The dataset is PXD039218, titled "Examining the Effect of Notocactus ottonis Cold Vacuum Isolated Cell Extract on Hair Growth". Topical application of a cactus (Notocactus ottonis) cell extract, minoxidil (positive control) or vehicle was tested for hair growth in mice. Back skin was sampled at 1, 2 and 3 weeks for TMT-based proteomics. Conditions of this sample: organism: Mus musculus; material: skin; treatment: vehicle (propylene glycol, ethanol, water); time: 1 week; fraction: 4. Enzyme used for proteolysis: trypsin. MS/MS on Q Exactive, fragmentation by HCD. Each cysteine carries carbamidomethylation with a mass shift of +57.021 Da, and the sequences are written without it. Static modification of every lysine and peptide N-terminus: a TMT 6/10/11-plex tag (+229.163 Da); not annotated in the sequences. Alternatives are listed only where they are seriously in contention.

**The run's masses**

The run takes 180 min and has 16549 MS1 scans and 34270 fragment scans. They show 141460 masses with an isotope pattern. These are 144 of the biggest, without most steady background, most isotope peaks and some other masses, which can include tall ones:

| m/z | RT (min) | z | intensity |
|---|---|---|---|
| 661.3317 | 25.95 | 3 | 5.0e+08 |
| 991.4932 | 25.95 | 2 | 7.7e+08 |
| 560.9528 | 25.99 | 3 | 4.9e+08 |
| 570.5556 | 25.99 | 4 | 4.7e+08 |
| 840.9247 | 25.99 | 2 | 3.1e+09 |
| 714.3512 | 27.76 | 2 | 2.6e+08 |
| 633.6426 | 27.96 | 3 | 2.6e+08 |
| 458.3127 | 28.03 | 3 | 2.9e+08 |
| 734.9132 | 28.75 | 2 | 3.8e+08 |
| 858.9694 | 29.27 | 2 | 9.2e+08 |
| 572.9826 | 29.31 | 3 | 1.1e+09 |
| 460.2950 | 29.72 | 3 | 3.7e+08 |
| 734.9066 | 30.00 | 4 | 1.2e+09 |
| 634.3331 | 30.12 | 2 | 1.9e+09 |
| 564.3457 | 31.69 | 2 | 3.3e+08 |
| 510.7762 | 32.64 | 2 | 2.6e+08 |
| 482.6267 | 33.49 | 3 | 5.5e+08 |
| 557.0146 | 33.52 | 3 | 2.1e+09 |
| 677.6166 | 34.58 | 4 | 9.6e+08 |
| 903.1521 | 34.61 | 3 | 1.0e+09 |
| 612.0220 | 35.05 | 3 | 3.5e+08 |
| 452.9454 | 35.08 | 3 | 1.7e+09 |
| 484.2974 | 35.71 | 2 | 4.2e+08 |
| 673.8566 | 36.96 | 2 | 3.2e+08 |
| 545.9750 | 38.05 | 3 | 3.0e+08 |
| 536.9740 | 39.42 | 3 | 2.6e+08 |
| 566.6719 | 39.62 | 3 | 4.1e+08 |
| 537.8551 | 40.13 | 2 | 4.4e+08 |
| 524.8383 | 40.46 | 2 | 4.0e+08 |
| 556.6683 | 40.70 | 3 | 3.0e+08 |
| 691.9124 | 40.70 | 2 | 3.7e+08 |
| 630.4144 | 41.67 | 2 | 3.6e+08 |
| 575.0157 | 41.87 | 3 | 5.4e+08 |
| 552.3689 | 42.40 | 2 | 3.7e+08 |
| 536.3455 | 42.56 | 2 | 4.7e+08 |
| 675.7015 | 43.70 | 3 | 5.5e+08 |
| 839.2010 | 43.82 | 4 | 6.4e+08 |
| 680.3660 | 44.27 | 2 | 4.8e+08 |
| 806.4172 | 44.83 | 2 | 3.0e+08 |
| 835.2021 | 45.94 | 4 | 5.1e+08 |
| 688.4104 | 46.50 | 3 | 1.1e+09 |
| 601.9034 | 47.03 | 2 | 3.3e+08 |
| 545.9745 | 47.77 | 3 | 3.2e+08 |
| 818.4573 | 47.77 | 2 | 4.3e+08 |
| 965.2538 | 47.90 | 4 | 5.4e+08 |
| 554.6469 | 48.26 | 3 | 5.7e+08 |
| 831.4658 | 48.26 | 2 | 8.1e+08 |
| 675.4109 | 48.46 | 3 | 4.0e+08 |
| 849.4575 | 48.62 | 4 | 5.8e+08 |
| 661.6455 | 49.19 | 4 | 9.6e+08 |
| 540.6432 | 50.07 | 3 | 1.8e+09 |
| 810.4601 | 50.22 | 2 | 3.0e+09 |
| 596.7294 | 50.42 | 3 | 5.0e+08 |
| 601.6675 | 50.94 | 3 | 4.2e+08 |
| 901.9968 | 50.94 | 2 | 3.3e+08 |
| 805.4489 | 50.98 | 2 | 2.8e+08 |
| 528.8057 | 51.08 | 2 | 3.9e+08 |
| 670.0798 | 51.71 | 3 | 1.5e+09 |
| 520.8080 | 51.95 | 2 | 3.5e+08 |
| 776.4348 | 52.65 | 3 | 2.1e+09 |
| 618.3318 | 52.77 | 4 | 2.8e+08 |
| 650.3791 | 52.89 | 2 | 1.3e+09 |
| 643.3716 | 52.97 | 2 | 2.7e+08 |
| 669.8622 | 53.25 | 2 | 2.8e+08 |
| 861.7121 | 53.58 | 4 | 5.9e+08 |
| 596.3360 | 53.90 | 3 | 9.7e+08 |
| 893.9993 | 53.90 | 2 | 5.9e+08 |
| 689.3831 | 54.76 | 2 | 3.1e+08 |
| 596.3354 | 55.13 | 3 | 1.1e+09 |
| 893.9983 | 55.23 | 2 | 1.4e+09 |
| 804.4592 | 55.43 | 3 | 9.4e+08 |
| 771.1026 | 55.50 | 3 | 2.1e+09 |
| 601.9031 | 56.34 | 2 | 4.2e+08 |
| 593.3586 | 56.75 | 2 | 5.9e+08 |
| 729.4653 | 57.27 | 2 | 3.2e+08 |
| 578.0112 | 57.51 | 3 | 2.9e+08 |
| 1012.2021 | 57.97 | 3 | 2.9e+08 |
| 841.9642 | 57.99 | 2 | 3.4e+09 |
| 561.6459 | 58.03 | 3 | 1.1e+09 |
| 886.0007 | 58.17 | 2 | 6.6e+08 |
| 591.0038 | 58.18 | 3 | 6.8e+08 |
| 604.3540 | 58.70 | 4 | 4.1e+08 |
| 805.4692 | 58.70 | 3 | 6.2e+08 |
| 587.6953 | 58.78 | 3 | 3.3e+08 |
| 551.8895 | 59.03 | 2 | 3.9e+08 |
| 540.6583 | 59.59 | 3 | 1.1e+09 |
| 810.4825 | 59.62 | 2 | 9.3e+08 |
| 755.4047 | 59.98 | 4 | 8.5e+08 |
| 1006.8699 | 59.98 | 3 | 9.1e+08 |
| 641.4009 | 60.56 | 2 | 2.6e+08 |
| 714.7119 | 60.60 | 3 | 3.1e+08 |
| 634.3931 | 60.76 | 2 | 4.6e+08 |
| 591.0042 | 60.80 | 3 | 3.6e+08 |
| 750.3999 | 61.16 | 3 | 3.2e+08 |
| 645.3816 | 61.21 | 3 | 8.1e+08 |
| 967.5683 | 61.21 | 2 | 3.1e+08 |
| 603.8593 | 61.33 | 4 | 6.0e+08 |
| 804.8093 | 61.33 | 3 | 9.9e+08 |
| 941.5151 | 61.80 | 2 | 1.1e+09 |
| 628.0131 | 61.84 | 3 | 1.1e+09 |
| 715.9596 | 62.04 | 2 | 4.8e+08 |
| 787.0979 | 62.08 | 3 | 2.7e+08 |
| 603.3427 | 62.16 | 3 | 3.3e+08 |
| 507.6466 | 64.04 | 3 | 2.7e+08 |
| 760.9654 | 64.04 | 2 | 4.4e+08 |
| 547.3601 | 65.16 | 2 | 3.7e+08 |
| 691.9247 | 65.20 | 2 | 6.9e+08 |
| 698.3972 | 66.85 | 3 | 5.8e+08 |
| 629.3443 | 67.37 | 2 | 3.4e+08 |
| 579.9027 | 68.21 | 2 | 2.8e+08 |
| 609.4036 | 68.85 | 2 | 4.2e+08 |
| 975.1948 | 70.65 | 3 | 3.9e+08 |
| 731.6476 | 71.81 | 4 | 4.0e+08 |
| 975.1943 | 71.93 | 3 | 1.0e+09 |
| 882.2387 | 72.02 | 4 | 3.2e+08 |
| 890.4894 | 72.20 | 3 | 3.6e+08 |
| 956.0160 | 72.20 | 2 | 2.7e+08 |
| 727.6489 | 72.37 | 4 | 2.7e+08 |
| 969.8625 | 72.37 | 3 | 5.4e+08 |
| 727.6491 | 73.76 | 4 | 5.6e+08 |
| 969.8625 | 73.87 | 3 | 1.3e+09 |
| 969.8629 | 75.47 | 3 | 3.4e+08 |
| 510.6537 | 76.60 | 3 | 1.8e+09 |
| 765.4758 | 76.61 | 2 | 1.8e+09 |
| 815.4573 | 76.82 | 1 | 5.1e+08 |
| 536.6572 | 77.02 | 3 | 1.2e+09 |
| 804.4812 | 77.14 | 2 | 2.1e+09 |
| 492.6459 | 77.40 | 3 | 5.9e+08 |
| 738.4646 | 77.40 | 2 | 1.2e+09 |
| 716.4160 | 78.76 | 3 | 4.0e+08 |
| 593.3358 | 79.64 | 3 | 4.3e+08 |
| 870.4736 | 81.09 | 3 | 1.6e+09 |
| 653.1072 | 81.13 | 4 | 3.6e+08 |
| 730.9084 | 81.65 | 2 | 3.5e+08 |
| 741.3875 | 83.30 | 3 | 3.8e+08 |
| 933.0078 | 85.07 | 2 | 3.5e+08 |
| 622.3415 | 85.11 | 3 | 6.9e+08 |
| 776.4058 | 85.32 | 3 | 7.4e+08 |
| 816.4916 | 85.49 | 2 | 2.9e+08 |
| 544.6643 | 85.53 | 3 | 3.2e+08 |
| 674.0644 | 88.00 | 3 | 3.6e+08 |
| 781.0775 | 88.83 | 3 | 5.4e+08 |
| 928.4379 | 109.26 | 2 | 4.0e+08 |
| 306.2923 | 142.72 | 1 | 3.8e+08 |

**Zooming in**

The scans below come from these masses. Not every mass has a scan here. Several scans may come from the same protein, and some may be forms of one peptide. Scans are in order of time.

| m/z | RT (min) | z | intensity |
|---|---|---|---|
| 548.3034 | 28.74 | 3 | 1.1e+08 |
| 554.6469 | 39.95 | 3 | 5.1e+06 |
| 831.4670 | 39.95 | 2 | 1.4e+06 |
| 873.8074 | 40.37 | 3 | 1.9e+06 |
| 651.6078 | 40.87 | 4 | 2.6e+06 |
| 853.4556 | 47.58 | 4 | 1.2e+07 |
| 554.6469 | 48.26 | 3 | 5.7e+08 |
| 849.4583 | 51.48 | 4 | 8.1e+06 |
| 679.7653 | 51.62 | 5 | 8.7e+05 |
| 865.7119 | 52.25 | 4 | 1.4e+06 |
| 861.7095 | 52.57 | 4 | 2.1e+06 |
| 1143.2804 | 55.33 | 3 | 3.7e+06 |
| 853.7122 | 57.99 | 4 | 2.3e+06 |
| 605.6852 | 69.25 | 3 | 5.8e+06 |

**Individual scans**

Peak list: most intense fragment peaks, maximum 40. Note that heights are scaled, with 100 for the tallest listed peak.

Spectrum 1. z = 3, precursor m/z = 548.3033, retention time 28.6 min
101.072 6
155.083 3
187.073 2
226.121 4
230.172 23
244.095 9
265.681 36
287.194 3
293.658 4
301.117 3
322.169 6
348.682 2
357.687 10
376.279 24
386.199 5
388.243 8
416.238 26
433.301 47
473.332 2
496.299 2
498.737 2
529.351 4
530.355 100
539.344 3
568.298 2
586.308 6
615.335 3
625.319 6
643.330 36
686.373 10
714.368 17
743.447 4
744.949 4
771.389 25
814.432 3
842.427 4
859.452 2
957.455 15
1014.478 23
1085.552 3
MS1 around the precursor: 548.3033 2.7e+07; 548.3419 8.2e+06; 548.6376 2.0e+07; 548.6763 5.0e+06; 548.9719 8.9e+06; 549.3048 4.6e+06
Rank 1: GEP[+15.9949]GGAGADGVPGK (prob. 0.75)
Source protein: Collagen alpha-1(III) chain (Col3a1, P08121, Mus musculus), if the peptide is right
What each peak is: y3 (530.355) | y2 (433.301) | b5 (643.330) | y3++ (265.681) | b2 (416.238) | b7 (771.389) | y1 (376.279) | b10 (1014.478) | whole tag (230.172) | b6 (714.368) | b9 (957.455) | a6 (686.373) | internal GAD (244.095) | a2 (388.243) | b4 (586.308) | b5-H2O (625.319) | b8 (842.427) | internal GADG (301.117) | a5 (615.335) | b1 (287.194) | a8 (814.432) | internal PG (155.083) | b4-H2O (568.298) | internal AD (187.073)

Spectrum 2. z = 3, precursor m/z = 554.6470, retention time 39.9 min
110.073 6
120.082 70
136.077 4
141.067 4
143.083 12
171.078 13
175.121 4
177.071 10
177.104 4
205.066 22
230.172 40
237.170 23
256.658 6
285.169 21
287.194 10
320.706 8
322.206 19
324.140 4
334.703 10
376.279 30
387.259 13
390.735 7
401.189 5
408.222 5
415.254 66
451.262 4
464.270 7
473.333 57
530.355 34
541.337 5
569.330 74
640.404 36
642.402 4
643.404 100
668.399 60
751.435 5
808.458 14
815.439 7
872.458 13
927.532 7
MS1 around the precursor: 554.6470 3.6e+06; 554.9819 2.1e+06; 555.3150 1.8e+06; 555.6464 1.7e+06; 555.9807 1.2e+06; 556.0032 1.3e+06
Rank 1: GQPGVM[+15.9949]GFP[+15.9949]GPK (prob. 0.90)
Source protein: Collagen alpha-1(III) chain (Col3a1, P08121, Mus musculus) (or a close relative)
What each peak is: y4 (643.404) | b4 (569.330) | F immonium (120.082) | b2 (415.254) | b5 (668.399) | y2 (473.333) | whole tag (230.172) | a5 (640.404) | y3 (530.355) | y1 (376.279) | y2++ (237.170) | internal M[+15.9949]G (205.066) | y4++ (322.206) | b7-CH4SO (808.458) | internal P[+15.9949]G (171.078) | b7 (872.458) | a2 (387.259) | internal P[+15.9949]G-CO (143.083) | internal M[+15.9949]G-CO (177.071) | b1 (287.194) | b6 (815.439) | b6-CH4SO (751.435) | internal PGVM[+15.9949] (401.189) | a4 (541.337)

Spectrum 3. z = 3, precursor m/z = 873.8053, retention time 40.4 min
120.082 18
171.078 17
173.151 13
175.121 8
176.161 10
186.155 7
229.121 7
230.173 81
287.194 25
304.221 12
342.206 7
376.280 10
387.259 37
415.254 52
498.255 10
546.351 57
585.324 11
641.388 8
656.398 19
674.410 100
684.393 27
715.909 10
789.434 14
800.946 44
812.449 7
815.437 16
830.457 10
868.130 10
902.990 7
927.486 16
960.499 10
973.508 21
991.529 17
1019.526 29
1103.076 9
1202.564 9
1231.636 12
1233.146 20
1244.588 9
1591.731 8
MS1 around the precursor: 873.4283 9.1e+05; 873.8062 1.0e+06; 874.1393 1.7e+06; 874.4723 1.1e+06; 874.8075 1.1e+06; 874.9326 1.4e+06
Relative to scan 2, the neutral mass is about 957.47 Da heavier. Recurring here: that scan's b1, b2, b6 and y1. Shifted by that mass, divided by the ion's charge: that scan's y2++ to 715.909 (y10++ here), y4++ to 800.946 (y12++ here).
Rank 1: GQP[+15.9949]GVMGFP[+15.9949]GP[+15.9949]KGNDGAP[+15.9949]GK (prob. 0.75)
Source protein: Collagen alpha-1(III) chain (Col3a1, P08121, Mus musculus), if the peptide is right
What each peak is: y5 (674.410) | whole tag (230.173) | y3 (546.351) | b2 (415.254) | y12++ (800.946) | a2 (387.259) | b8 (1019.526) | b5 (684.393) | b1 (287.194) | b15++ (973.508) | a5 (656.398) | F immonium (120.082) | internal P[+15.9949]G (171.078) | a8 (991.529) | b6 (815.437) | y6 (789.434) | b4 (585.324) | parent-NH3+++ (868.130) | y10++ (715.909) | b12++ (830.457) | y1 (376.280) | y8 (960.499) | y18++ (1103.076) | internal P[+15.9949]GP[+15.9949]K (641.388) | y14++ (902.990) | internal P[+15.9949]GP[+15.9949]KGN (812.449)

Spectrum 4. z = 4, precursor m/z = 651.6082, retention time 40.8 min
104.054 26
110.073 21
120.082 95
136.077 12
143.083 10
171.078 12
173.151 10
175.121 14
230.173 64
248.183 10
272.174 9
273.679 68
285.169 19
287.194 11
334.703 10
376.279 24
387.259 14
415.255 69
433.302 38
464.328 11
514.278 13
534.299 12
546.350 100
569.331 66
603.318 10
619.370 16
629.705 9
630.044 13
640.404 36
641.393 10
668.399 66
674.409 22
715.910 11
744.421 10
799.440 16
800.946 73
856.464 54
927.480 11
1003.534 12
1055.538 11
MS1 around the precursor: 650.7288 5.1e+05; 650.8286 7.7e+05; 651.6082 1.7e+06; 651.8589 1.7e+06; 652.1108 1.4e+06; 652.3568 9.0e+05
Compared with scan 2, the neutral mass is about 941.48 Da heavier. The peaks in common include that scan's b1, b2, b4, b5 and y1.
Rank 1: GQPGVMGFP[+15.9949]GP[+15.9949]KGNDGAP[+15.9949]GK (prob. 0.75)
Source protein: Collagen alpha-1(III) chain (Col3a1, P08121, Mus musculus), if the peptide is right
What each peak is: y3 (546.350) | F immonium (120.082) | y12++ (800.946) | b2 (415.255) | y3++ (273.679) | b4 (569.331) | b5 (668.399) | whole tag (230.173) | b7 (856.464) | y2 (433.302) | a5 (640.404) | M immonium (104.054) | y1 (376.279) | y5 (674.409) | b6 (799.440) | a2 (387.259) | b8 (1003.534) | internal P[+15.9949]G (171.078) | y12+++ (534.299) | b1 (287.194) | y10++ (715.910) | y11++ (744.421) | internal P[+15.9949]G-CO (143.083)

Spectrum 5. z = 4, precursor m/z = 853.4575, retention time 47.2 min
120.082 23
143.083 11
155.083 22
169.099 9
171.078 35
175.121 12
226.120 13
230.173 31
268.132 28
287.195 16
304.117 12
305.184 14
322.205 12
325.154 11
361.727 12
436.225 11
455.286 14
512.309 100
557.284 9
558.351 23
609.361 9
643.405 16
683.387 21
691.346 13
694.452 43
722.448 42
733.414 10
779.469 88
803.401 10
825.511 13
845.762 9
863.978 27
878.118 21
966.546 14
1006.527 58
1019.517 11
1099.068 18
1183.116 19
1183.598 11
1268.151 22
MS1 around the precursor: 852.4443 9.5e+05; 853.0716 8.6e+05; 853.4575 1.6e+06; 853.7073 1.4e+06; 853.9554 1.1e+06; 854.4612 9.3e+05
Rank 1: no reliable match

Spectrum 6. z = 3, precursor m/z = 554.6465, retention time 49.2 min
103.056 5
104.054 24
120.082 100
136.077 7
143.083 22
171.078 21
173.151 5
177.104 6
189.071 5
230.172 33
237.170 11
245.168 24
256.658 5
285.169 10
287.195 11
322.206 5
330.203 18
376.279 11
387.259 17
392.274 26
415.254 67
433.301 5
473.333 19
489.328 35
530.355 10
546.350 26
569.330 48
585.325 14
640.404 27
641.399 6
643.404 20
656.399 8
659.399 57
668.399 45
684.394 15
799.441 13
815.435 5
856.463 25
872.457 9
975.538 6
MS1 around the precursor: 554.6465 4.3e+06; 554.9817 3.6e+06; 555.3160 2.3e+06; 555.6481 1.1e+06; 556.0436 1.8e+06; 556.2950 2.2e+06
The same precursor as scan 2, but 9 min later. A modification may sit on another residue here, which would move the fragments between the two sites. Recurring here: scan 2's b1, b2, b4, b5 and y1.
Rank 1: GQPGVMGFP[+15.9949]GP[+15.9949]K (prob. 0.75)
Source protein: Collagen alpha-1(III) chain (Col3a1, P08121, Mus musculus) (or a close relative), if the peptide is right
What each peak is: F immonium (120.082) | b2 (415.254) | y4 (659.399) | b4 (569.330) | b5 (668.399) | y2 (489.328) | whole tag (230.172) | a5 (640.404) | y3 (546.350) | b7 (856.463) | y2++ (245.168) | M immonium (104.054) | internal P[+15.9949]G-CO (143.083) | internal P[+15.9949]G (171.078) | y4++ (330.203) | a2 (387.259) | b6 (799.441) | b1 (287.195) | y1 (376.279) | internal MG (189.071)

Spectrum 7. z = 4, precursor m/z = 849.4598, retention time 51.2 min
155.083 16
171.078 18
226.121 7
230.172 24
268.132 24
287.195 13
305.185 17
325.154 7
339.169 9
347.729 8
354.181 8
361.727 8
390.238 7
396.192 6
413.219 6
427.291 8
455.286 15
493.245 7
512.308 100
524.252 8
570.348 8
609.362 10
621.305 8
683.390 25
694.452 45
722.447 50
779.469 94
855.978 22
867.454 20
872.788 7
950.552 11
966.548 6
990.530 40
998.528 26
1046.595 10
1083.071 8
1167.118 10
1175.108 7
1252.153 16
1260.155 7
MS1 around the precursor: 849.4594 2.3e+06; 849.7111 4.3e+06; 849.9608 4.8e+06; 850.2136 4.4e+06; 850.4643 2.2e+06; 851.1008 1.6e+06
Rank 1: GPAGPIGPP[+15.9949]GPAGQP[+15.9949]GDKGEGGSP[+15.9949]GLP[+15.9949]GIAGPR (prob. 0.25); else GPAGPIGPP[+15.9949]GP[+15.9949]AGQPGDKGEGGSP[+15.9949]GLP[+15.9949]GIAGPR (prob. 0.10)
The doubt is over which residue is modified.
Source protein: Collagen alpha-1(III) chain (Col3a1, P08121, Mus musculus), if the peptide is right
What each peak is, taking the likeliest candidate: b4 (512.308) | b7 (779.469) | b6 (722.447) | a6 (694.452) | y19++ (998.528) | y7 (683.390) | whole tag (230.172) | internal GPP[+15.9949] (268.132) | y16++ (855.978) | internal P[+15.9949]G (171.078) | internal GP (155.083) | b3 (455.286) | b1 (287.195) | b10 (1046.595) | b5 (609.362) | internal P[+15.9949]GPA (339.169) | a3 (427.291) | internal PAGQ (354.181) | y6 (570.348) | internal P[+15.9949]GPAGQ (524.252) | y26+++ (872.788) | internal GPP[+15.9949]G (325.154) | y25++ (1260.155) | internal PAG (226.121) | y23++ (1175.108) | internal PP[+15.9949]GPAG (493.245) | internal P[+15.9949]GPAG (396.192) | y10 (966.548)

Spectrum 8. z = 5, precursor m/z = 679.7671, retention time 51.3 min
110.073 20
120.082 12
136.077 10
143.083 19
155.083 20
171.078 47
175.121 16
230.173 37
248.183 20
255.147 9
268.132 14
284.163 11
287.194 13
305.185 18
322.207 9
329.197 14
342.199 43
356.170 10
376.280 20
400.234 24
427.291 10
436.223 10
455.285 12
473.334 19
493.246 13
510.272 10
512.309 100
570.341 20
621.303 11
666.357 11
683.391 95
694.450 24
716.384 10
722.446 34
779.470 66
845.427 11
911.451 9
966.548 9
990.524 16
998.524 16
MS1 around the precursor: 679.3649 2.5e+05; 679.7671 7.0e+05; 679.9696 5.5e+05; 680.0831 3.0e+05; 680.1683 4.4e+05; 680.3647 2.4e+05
Rank 1: GPAGPIGPP[+15.9949]GPAGQP[+15.9949]GDKGEGGSP[+15.9949]GLP[+15.9949]GIAGPR (prob. 0.30)
Source protein: Collagen alpha-1(III) chain (Col3a1, P08121, Mus musculus), if the peptide is right
What each peak is: b4 (512.309) | y7 (683.391) | b7 (779.470) | internal P[+15.9949]G (171.078) | y7++ (342.199) | whole tag (230.173) | b6 (722.446) | y4 (400.234) | a6 (694.450) | internal GP (155.083) | y6 (570.341) | internal P[+15.9949]G-CO (143.083) | y1 (175.121) | y19++ (998.524) | internal GPP[+15.9949] (268.132) | y3 (329.197) | b1 (287.194) | internal PP[+15.9949]GPAG (493.246) | b3 (455.285) | internal P[+15.9949]GL (284.163) | internal PP[+15.9949]GPA (436.223) | a3 (427.291) | y2-NH3 (255.147) | y10 (966.548)

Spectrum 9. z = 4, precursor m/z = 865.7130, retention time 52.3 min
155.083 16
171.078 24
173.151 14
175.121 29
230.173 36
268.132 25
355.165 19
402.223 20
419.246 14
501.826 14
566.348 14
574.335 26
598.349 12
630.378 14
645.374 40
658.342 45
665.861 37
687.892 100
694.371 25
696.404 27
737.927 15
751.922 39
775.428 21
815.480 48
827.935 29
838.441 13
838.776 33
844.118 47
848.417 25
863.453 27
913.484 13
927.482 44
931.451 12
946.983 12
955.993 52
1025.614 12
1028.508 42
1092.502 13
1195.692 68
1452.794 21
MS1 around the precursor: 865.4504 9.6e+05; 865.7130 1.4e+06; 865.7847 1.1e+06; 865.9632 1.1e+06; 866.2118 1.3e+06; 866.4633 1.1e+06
Rank 1: GDAGQP[+15.9949]GEKGP[+15.9949]P[+15.9949]GAQGPP[+15.9949]GSP[+15.9949]GPLGIAGLTGAR (prob. 0.35)
Source protein: Collagen alpha-1(III) chain (Col3a1, P08121, Mus musculus), if the peptide is right
What each peak is: y13 (1195.692) | b16++ (955.993) | y9 (815.480) | b5 (658.342) | b15++ (927.482) | y7 (645.374) | whole tag (230.173) | b13++ (827.935) | y1 (175.121) | b14++ (863.453) | y6 (574.335) | internal GPP[+15.9949] (268.132) | internal P[+15.9949]G (171.078) | y17++ (775.428) | y16 (1452.794) | b2 (402.223) | internal P[+15.9949]P[+15.9949]GA (355.165) | internal GP (155.083) | b16-H2O++ (946.983) | y11 (1025.614) | y13++ (598.349)

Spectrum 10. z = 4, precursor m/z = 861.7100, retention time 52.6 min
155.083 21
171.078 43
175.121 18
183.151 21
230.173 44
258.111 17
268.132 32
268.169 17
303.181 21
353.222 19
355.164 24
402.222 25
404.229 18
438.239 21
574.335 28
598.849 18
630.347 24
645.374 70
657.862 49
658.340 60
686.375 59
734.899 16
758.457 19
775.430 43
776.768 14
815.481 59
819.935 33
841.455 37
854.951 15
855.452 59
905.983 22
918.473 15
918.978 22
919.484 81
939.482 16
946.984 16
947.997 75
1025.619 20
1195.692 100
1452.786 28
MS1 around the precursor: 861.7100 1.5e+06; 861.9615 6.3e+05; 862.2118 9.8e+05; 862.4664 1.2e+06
Rank 1: GDAGQP[+15.9949]GEKGPP[+15.9949]GAQGPP[+15.9949]GSP[+15.9949]GPLGIAGLTGAR (prob. 0.70)
Source protein: Collagen alpha-1(III) chain (Col3a1, P08121, Mus musculus), if the peptide is right
What each peak is: y13 (1195.692) | b15++ (919.484) | b16++ (947.997) | y7 (645.374) | b5 (658.340) | y9 (815.481) | b10++ (686.375) | b14++ (855.452) | b9++ (657.862) | whole tag (230.173) | y17++ (775.430) | internal P[+15.9949]G (171.078) | b13++ (819.935) | internal GPP[+15.9949] (268.132) | y6 (574.335) | y16 (1452.786) | b2 (402.222) | a5 (630.347) | internal PP[+15.9949]GS (355.164) | internal P[+15.9949]GPLG (438.239) | y3 (303.181) | internal GP (155.083) | y11 (1025.619) | y8 (758.457) | y4 (404.229) | y1 (175.121) | internal GPL (268.169) | internal P[+15.9949]GS (258.111) | b11++ (734.899) | b16-NH3++ (939.482)

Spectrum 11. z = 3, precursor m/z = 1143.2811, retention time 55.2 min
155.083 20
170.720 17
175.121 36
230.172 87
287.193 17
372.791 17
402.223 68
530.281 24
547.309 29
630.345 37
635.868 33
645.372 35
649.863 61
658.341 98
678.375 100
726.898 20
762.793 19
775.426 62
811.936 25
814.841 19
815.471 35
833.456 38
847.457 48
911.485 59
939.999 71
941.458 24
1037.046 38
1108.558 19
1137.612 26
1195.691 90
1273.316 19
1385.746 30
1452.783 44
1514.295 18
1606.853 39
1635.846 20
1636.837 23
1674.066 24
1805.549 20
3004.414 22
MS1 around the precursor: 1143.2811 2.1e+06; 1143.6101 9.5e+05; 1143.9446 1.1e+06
Rank 1: GDAGQPGEKGPP[+15.9949]GAQGPP[+15.9949]GSP[+15.9949]GPLGIAGLTGAR (prob. 0.65)
Source protein: Collagen alpha-1(III) chain (Col3a1, P08121, Mus musculus), if the peptide is right
What each peak is: b10++ (678.375) | b5 (658.341) | y13 (1195.691) | whole tag (230.172) | b16++ (939.999) | b2 (402.223) | y17++ (775.426) | b9++ (649.863) | b15++ (911.485) | b14++ (847.457) | b11 (1452.783) | y18 (1606.853) | y23++ (1037.046) | a5 (630.345) | y1 (175.121) | y9 (815.471) | y7 (645.372) | y28++ (1385.746) | parent-NH3+++ (1137.612) | b13++ (811.936) | b4 (530.281) | b8 (941.458) | b11++ (726.898) | internal PG (155.083) | b20-NH3++ (1108.558) | b1 (287.193)

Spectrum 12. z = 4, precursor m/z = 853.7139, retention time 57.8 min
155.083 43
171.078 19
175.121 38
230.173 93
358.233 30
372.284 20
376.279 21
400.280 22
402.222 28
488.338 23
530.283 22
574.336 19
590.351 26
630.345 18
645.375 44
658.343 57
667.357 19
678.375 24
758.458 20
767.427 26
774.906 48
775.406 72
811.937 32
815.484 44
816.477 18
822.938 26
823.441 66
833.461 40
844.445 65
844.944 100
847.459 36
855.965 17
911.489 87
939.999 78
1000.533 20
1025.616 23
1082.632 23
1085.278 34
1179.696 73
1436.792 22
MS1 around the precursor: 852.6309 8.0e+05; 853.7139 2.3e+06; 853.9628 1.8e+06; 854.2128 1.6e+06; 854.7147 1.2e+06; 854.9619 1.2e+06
Rank 1: GDAGQPGEKGPP[+15.9949]GAQGPP[+15.9949]GSPGPLGIAGLTGAR (prob. 0.65)
Source protein: Collagen alpha-1(III) chain (Col3a1, P08121, Mus musculus), if the peptide is right
What each peak is: whole tag (230.173) | b15++ (911.489) | b16++ (939.999) | y13 (1179.696) | b12-NH3++ M+1 (775.406) | b5 (658.343) | b12-NH3++ (774.906) | y9 (815.484) | y7 (645.375) | internal PG (155.083) | y1 (175.121) | b14++ (847.459) | b13++ (811.937) | b2 (402.222) | y13++ (590.351) | y17++ (767.427) | b10++ (678.375) | y11 (1025.616) | y12 (1082.632) | y16 (1436.792) | b4 (530.283) | y8 (758.458) | internal P[+15.9949]G (171.078) | y6 (574.336) | a5 (630.345)

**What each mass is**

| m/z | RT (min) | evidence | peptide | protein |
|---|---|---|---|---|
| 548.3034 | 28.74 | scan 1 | GEP[+15.9949]GGAGADGVPGK (uncertain) | Col3a1, if the peptide is right |
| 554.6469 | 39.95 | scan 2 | GQPGVM[+15.9949]GFP[+15.9949]GPK | Col3a1 (or a close relative) |
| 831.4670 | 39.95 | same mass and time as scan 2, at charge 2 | GQPGVM[+15.9949]GFP[+15.9949]GPK | Col3a1 (or a close relative) |
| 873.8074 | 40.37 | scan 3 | GQP[+15.9949]GVMGFP[+15.9949]GP[+15.9949]KGNDGAP[+15.9949]GK (uncertain) | Col3a1, if the peptide is right |
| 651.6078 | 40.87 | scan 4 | GQPGVMGFP[+15.9949]GP[+15.9949]KGNDGAP[+15.9949]GK (uncertain) | Col3a1, if the peptide is right |
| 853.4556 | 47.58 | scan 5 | unknown | - |
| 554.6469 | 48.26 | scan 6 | GQPGVMGFP[+15.9949]GP[+15.9949]K (uncertain) | Col3a1 (or a close relative), if the peptide is right |
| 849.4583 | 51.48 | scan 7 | GPAGPIGPP[+15.9949]GPAGQP[+15.9949]GDKGEGGSP[+15.9949]GLP[+15.9949]GIAGPR (only a guess) | Col3a1, if the peptide is right |
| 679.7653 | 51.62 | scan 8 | GPAGPIGPP[+15.9949]GPAGQP[+15.9949]GDKGEGGSP[+15.9949]GLP[+15.9949]GIAGPR (only a guess) | Col3a1, if the peptide is right |
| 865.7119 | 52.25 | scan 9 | GDAGQP[+15.9949]GEKGP[+15.9949]P[+15.9949]GAQGPP[+15.9949]GSP[+15.9949]GPLGIAGLTGAR (only a guess) | Col3a1, if the peptide is right |
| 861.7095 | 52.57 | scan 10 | GDAGQP[+15.9949]GEKGPP[+15.9949]GAQGPP[+15.9949]GSP[+15.9949]GPLGIAGLTGAR (uncertain) | Col3a1, if the peptide is right |
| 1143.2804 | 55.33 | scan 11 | GDAGQPGEKGPP[+15.9949]GAQGPP[+15.9949]GSP[+15.9949]GPLGIAGLTGAR (uncertain) | Col3a1, if the peptide is right |
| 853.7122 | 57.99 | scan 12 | GDAGQPGEKGPP[+15.9949]GAQGPP[+15.9949]GSPGPLGIAGLTGAR (uncertain) | Col3a1, if the peptide is right |
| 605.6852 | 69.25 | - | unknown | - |